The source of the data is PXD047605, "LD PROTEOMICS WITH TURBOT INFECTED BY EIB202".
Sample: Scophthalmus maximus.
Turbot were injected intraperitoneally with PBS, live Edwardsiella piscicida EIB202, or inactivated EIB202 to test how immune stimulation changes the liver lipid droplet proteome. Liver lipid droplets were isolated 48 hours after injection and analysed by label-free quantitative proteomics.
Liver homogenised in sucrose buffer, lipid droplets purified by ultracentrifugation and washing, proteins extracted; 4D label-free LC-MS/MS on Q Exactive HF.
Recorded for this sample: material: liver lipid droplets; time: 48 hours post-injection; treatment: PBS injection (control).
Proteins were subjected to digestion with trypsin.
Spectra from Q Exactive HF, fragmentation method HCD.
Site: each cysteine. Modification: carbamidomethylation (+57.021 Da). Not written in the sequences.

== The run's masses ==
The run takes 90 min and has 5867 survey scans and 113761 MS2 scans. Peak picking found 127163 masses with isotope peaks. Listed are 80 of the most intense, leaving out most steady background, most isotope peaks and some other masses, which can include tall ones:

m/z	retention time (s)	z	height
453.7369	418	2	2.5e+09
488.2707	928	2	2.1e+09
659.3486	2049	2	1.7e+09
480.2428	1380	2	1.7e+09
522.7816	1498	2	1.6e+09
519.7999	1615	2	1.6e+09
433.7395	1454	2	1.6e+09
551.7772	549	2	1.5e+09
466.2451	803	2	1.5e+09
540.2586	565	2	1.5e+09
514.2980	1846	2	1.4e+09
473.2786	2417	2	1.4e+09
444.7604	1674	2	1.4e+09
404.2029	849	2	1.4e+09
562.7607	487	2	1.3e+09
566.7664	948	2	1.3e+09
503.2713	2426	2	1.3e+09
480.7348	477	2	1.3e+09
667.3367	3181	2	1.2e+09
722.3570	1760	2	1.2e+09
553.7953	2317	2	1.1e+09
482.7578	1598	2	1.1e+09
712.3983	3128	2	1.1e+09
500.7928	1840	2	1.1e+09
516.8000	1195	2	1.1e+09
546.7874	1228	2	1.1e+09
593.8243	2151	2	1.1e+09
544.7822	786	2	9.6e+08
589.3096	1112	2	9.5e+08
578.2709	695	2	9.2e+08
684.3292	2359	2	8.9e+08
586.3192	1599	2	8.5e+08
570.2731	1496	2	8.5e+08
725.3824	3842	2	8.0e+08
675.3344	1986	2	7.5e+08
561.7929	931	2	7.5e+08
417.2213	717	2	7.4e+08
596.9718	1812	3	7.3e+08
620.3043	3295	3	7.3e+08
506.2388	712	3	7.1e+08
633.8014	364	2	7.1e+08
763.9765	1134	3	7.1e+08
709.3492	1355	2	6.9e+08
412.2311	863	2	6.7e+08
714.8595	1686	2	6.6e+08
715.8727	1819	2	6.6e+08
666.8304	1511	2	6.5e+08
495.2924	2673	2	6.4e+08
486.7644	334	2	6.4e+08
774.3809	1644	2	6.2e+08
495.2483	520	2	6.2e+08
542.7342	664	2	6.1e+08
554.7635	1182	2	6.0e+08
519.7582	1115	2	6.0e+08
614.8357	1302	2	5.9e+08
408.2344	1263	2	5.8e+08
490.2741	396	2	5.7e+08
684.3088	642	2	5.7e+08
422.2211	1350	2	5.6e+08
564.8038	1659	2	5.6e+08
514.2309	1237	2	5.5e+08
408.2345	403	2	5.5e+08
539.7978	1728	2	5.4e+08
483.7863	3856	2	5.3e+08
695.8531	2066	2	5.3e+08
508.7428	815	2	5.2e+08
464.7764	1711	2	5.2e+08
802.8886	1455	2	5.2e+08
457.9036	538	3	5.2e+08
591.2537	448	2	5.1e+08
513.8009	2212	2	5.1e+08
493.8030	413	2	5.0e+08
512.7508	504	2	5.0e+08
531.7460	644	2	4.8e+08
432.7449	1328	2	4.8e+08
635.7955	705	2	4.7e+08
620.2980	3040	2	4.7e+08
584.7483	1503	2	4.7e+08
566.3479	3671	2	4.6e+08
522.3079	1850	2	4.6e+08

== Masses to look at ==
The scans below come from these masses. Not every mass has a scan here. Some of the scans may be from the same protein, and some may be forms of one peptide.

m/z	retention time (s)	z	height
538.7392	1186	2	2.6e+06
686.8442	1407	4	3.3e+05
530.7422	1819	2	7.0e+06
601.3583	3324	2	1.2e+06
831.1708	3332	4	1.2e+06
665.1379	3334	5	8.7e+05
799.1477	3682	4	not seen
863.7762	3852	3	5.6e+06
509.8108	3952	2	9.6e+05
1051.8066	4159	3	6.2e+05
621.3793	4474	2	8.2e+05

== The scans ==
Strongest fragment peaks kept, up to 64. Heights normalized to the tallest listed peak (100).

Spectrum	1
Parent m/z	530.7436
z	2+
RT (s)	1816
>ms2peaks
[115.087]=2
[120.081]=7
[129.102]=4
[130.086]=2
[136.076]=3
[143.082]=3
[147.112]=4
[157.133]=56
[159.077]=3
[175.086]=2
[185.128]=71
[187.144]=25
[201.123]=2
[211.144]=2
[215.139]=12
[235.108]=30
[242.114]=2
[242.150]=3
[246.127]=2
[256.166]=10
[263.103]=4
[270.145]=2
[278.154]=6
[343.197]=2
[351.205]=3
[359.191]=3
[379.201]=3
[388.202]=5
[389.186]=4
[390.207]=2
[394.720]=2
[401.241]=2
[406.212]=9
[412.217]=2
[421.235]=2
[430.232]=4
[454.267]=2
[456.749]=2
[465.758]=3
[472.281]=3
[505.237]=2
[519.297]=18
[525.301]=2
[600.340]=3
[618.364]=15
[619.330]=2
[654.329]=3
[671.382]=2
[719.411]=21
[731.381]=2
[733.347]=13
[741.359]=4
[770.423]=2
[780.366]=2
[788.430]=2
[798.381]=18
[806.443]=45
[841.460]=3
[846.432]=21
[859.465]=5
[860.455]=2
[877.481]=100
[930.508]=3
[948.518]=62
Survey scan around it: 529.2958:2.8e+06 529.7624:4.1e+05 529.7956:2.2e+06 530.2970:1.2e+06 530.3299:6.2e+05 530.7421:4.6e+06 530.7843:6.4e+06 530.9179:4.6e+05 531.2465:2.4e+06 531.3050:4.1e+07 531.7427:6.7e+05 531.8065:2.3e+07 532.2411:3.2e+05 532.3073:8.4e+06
Peaks accounted for: 147.112 = y1; 278.154 = y2; 379.201 = y3; 654.329 = y5; 741.359 = y6; 798.381 = y7; 263.103 = b2; 129.102 = y1-18; 130.086 = y1-17; 780.366 = y7-18; 235.108 = a2; 120.081 = imm(F)
Top hit: DFGSFQTMK
Estimated confidence: very likely
Protein: Superoxide dismutase [Mn], mitochondrial (F2P81_024239, A0A6A4RTH6)
Another precursor seems to contribute: IAASTVLQMK [z=2] - 185.128 = b2; 256.166 = b3; 343.197 = b4; 406.212 = y3; 519.297 = y4; 618.364 = y5; 719.411 = y6; 806.443 = y7; 877.481 = y8; 948.518 = y9

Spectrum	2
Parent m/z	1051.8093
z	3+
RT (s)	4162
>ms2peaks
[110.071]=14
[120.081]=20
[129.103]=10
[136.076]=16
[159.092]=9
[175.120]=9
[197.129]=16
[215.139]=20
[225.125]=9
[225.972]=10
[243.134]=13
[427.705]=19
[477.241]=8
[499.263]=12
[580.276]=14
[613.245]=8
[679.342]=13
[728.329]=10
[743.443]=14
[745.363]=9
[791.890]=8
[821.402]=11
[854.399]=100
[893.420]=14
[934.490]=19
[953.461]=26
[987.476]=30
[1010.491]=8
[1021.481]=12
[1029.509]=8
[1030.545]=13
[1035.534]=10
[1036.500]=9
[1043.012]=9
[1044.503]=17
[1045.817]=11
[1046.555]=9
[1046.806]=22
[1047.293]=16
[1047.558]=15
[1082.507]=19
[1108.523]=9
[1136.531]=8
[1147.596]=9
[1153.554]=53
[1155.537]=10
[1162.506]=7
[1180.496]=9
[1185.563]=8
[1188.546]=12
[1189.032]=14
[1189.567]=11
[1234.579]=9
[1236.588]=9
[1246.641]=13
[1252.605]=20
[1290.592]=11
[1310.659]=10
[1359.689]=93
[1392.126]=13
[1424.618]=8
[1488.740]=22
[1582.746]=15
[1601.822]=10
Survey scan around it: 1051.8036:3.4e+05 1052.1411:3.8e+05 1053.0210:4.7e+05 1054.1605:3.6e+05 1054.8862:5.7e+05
Peaks accounted for: 499.263 = y4; 854.399 = y7; 427.705 = y7^2+; 953.461 = y8; 477.241 = y8^2+; 1082.507 = y9; 1153.554 = y10; 1252.605 = y11; 1582.746 = y14; 791.890 = y14^2+; 987.476 = y17^2+; 1044.503 = y18^2+; 1108.523 = y19^2+; 1188.546 = y20^2+; 1290.592 = y22^2+; 243.134 = b2; 129.103 = y1-18; 1136.531 = y10-17; 225.125 = b2-18; 613.245 = b6-18; 215.139 = a2; 1045.817 = prec-18^3+; 197.129 = VP internal; 110.071 = imm(H); 120.081 = imm(F)
Top hit: ELESDGFCQNPFFGCLVAEVPEEHQSK
Estimated confidence: very likely
Protein: Spermidine/spermine N1-acetyltransferase family member 2b (sat2b, A0A8D3CIA7)

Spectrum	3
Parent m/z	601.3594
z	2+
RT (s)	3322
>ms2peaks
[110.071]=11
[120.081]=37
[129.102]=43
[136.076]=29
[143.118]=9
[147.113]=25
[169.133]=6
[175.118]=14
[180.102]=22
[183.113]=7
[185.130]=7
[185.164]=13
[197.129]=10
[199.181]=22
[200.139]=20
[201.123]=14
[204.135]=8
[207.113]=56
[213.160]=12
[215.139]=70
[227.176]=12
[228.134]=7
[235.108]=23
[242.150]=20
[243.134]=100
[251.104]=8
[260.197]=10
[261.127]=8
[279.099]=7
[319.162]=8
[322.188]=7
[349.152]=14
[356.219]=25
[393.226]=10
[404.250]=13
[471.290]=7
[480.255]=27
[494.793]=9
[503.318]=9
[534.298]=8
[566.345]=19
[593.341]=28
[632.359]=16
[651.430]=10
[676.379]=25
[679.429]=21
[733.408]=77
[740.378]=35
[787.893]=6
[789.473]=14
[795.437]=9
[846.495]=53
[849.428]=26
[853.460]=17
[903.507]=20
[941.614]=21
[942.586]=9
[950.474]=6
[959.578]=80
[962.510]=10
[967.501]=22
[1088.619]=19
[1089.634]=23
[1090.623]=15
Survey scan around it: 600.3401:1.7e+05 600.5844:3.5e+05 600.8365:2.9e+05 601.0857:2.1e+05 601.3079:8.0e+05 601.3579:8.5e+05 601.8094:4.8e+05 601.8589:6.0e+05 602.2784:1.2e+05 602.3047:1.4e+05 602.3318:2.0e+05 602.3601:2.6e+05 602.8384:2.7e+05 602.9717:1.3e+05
Peaks accounted for: 147.113 = y1; 260.197 = y2; 404.250 = y4; 503.318 = y5; 632.359 = y6; 733.408 = y7; 846.495 = y8; 959.578 = y9; 1088.619 = y10; 243.134 = b2; 356.219 = b3; 129.102 = y1-18; 471.290 = y9-18^2+; 215.139 = a2
Top hit: LELLTEVSGLK
Estimated confidence: very likely
Protein: SAM domain-containing protein (LOC118292860, A0A8D3DCY0)
Another precursor seems to contribute: SFNLM(ox)LSAFR [z=2] - 175.118 = y1; 235.108 = b2; 322.188 = y2; 349.152 = b3; 393.226 = y3; 480.255 = y4; 593.341 = y5; 740.378 = y6; 853.460 = y7; 967.501 = y8

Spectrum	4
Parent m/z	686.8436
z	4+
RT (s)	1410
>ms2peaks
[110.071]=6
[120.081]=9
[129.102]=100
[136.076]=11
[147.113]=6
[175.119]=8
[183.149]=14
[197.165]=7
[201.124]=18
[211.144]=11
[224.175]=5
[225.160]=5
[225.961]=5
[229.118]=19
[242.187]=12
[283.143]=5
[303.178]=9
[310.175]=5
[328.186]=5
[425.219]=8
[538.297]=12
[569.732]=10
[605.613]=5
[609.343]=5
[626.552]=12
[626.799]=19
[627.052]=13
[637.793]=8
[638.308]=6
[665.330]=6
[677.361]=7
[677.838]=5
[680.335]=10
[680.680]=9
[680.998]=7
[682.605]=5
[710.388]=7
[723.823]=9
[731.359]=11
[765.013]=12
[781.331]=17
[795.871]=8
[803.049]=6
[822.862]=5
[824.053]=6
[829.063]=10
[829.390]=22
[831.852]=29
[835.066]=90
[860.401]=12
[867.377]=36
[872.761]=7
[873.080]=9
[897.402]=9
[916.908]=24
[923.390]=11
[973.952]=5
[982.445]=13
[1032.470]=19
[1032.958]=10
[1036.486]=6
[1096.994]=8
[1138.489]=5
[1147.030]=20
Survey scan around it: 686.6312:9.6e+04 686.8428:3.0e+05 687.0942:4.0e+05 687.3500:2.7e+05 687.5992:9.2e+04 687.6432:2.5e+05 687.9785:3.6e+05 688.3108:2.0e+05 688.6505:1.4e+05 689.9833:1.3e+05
Peaks accounted for: 175.119 = y1; 425.219 = y3; 538.297 = y4; 609.343 = y5; 710.388 = y6; 731.359 = y12^2+; 795.871 = y13^2+; 860.401 = y14^2+; 1032.470 = y17^2+; 1147.030 = y19^2+; 765.013 = y19^3+; 835.066 = y21^3+; 626.552 = y21^4+; 872.761 = y22^3+; 242.187 = b2; 803.049 = b21^3+; 1138.489 = y19-17^2+; 224.175 = b2-18; 225.160 = b2-17; 110.071 = imm(H); 136.076 = imm(Y); 626.799 = y21^4+ M+1; 627.052 = y21^4+ M+2
Top hit: KLPLTQTQDEEHRVDEDTALSYR
Estimated confidence: near certain
Protein: Phosphatidylinositol glycan anchor biosynthesis, class S (pigs, A0A8D3ABY5)

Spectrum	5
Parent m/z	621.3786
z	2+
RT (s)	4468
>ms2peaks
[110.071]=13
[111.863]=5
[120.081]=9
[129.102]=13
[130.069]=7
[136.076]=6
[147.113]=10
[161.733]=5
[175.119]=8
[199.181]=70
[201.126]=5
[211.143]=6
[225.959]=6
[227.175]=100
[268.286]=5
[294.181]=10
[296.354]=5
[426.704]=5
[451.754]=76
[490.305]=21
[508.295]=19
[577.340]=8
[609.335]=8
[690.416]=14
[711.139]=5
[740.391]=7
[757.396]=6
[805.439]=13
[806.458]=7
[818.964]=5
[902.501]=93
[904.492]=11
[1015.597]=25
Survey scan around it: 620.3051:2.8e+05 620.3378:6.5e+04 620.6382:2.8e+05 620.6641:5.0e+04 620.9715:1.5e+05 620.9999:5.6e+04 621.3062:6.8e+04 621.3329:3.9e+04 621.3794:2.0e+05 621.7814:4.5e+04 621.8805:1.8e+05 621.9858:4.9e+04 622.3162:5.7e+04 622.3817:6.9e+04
Peaks accounted for: 147.113 = y1; 294.181 = y2; 490.305 = y4; 577.340 = y5; 690.416 = y6; 805.439 = y7; 902.501 = y8; 451.754 = y8^2+; 1015.597 = y9; 508.295 = y9^2+; 227.175 = b2; 129.102 = y1-18; 199.181 = a2; 201.126 = LS internal; 211.143 = LP internal; 120.081 = imm(F)
Top hit: LILPDLSPVFK
Estimated confidence: near certain
Protein: SCY1 like pseudokinase 2 (scyl2, A0A8D2ZLN2)

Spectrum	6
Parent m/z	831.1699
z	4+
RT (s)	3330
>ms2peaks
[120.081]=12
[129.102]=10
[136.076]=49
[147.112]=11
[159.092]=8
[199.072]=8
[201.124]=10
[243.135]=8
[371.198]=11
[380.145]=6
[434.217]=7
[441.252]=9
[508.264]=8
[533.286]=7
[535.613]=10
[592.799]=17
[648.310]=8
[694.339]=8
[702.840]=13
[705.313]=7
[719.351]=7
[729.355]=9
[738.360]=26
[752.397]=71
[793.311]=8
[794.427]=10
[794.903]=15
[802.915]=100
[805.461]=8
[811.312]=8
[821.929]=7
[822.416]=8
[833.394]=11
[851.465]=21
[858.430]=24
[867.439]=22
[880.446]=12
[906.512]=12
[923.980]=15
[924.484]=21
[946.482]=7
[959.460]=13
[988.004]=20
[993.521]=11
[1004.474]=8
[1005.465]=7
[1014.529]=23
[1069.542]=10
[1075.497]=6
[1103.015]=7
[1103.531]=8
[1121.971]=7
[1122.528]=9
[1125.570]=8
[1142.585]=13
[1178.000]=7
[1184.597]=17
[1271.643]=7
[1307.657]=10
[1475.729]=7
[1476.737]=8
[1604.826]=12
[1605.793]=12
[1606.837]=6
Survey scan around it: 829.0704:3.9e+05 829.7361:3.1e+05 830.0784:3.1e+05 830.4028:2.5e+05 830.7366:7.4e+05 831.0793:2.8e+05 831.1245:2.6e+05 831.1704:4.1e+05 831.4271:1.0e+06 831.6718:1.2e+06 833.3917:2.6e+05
Peaks accounted for: 147.112 = y1; 371.198 = y3; 508.264 = y4; 880.446 = y7; 993.521 = y8; 1307.657 = y11; 1604.826 = y14; 802.915 = y14^2+; 535.613 = y14^3+; 867.439 = y15^2+; 923.980 = y16^2+; 988.004 = y18^2+; 1069.542 = y19^2+; 805.461 = b7; 906.512 = b8; 1184.597 = b10; 592.799 = b10^2+; 702.840 = b12^2+; 1475.729 = b13; 738.360 = b13^2+; 794.903 = b14^2+; 858.430 = b23^3+; 129.102 = y1-18; 694.339 = b12-17^2+; 729.355 = b13-18^2+; 201.124 = SI internal; 243.135 = LE internal; 380.145 = TYD internal; 705.313 = PDLTYD internal; 136.076 = imm(Y); 924.484 = y16^2+ M+1; 1476.737 = b13 M+1
Top hit: KHTLPDLTYDYGALEPSINAEIMQLHHSK
Estimated confidence: near certain
Protein: Superoxide dismutase [Mn], mitochondrial (F2P81_024239, A0A6A4RTH6)

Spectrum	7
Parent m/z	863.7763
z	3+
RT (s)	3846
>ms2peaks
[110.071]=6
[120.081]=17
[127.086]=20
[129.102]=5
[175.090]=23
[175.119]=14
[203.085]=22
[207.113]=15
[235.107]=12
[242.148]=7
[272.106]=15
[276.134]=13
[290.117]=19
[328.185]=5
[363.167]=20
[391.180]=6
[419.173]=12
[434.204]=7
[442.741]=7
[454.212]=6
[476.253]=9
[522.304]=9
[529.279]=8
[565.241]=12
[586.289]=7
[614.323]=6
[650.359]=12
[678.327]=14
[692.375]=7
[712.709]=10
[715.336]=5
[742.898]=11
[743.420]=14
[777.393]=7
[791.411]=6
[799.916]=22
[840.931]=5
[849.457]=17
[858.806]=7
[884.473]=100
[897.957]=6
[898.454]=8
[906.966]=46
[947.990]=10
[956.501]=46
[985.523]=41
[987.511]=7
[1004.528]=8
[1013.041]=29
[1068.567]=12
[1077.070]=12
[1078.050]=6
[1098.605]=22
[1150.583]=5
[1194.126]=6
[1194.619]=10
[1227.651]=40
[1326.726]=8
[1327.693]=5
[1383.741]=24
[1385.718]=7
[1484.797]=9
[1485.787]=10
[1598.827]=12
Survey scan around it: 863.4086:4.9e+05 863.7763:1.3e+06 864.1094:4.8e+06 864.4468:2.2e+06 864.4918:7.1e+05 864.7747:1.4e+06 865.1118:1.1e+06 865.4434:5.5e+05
Peaks accounted for: no assignments
Top hit: unassigned

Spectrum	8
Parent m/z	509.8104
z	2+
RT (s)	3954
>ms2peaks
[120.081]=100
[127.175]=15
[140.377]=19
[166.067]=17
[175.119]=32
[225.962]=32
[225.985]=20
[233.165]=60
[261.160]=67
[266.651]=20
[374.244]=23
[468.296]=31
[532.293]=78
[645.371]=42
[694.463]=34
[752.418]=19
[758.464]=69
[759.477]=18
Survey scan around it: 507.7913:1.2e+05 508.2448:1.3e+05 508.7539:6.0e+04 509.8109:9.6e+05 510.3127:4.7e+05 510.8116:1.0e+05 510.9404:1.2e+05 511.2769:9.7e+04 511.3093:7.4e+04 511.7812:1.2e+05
Peaks accounted for: no assignments
Top hit: no confident match

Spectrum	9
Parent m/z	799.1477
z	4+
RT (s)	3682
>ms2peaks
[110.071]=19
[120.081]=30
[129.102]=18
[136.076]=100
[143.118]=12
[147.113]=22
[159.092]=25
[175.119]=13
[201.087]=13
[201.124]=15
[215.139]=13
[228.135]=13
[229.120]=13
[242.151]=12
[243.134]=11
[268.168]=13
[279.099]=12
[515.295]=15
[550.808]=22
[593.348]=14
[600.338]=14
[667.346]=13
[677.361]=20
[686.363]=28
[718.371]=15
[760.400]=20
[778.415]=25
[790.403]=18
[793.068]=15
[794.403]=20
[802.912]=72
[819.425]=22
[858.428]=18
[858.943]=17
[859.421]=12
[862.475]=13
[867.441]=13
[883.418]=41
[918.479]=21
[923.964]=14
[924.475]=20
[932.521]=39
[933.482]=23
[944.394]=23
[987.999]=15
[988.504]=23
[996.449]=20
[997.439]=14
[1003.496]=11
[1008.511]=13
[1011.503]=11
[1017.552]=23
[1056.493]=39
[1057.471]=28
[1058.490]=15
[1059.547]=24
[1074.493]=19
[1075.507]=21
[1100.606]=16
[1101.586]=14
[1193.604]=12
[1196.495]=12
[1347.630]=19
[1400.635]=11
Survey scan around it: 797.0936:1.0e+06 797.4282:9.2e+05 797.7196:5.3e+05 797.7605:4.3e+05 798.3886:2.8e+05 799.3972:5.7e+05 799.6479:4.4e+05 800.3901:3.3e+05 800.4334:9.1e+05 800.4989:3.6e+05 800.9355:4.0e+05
Relative to scan 6, this peptide measures about 128.09 Da lighter. The peaks in common include scan 6's y1, y14^2+, y15^2+, y16^2+ and y18^2+. Moved by the same mass: scan 6's b7 to 677.361 (b6 here), b8 to 778.415 (b7 here), b10 to 1056.493 (b9 here), b13 to 1347.630 (b12 here).
Peaks accounted for: 147.113 = y1; 1193.604 = y10; 802.912 = y14^2+; 867.441 = y15^2+; 923.964 = y16^2+; 987.999 = y18^2+; 677.361 = b6; 778.415 = b7; 1056.493 = b9; 1347.630 = b12; 129.102 = y1-18; 794.403 = y14-17^2+; 858.428 = y15-18^2+; 760.400 = b7-18; 242.151 = GAL internal; 110.071 = imm(H); 136.076 = imm(Y); 988.504 = y18^2+ M+1
Top hit: HTLPDLTYDYGALEPSINAEIMQLHHSK
Estimated confidence: very likely
Protein: Superoxide dismutase [Mn], mitochondrial (F2P81_024239, A0A6A4RTH6)

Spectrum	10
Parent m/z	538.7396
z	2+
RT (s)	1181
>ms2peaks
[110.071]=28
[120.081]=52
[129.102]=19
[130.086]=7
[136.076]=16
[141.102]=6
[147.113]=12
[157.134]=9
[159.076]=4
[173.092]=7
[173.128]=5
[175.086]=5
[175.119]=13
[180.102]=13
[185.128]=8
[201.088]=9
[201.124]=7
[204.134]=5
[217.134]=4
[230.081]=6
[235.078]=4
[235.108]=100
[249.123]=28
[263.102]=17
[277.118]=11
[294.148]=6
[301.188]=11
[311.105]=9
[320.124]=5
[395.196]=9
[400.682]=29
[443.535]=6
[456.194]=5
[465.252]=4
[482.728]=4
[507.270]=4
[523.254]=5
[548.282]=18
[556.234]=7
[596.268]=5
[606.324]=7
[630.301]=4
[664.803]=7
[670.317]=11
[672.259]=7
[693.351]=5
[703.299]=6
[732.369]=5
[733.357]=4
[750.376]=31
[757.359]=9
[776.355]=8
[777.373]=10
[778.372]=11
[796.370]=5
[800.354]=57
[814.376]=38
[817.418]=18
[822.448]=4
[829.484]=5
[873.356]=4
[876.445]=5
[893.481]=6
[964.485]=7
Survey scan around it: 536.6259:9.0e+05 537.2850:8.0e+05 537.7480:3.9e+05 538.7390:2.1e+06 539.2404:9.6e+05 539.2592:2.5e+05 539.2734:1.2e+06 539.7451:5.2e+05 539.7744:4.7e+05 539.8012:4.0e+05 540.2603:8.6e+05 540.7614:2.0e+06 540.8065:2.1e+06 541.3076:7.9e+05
Relative to scan 1, the neutral mass is about 15.99 Da heavier. Shared peaks include scan 1's b2 and y1. Moved by the same mass: scan 1's y2 to 294.148, y3 to 395.196, y5 to 670.317, y6 to 757.359, y7 to 814.376.
Peaks accounted for: 147.113 = y1; 294.148 = y2; 395.196 = y3; 523.254 = y4; 670.317 = y5; 757.359 = y6; 814.376 = y7; 263.102 = b2; 320.124 = b3; 129.102 = y1-18; 130.086 = y1-17; 606.324 = y5-64; 750.376 = y7-64; 796.370 = y7-18; 235.108 = a2; 120.081 = imm(F)
Top hit: DFGSFQTM(ox)K
Estimated confidence: near certain
Protein: Superoxide dismutase [Mn], mitochondrial (F2P81_024239, A0A6A4RTH6)

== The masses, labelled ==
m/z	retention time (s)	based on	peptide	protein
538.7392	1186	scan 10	DFGSFQTM(ox)K	Superoxide dismutase [Mn], mitochondrial (A0A6A4RTH6)
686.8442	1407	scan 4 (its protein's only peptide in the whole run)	KLPLTQTQDEEHRVDEDTALSYR	pigs (rests on one peptide)
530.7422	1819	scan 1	DFGSFQTMK	Superoxide dismutase [Mn], mitochondrial (A0A6A4RTH6)
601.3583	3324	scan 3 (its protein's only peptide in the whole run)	LELLTEVSGLK	SAM domain-containing protein (A0A8D3DCY0) (rests on one peptide)
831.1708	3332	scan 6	KHTLPDLTYDYGALEPSINAEIMQLHHSK	Superoxide dismutase [Mn], mitochondrial (A0A6A4RTH6)
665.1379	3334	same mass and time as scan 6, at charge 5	KHTLPDLTYDYGALEPSINAEIMQLHHSK	Superoxide dismutase [Mn], mitochondrial (A0A6A4RTH6)
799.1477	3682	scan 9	HTLPDLTYDYGALEPSINAEIMQLHHSK	Superoxide dismutase [Mn], mitochondrial (A0A6A4RTH6)
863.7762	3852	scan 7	not assigned	-
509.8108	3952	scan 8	not assigned	-
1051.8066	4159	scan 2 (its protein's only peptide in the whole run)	ELESDGFCQNPFFGCLVAEVPEEHQSK	sat2b (rests on one peptide)
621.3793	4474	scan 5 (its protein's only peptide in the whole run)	LILPDLSPVFK	scyl2 (rests on one peptide)

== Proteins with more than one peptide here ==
- Scans 1, 6, 9 and 10: 3 peptides of Superoxide dismutase [Mn], mitochondrial (F2P81_024239, A0A6A4RTH6). These scans cover residues 191-219 and 290-298 of its 388 residues.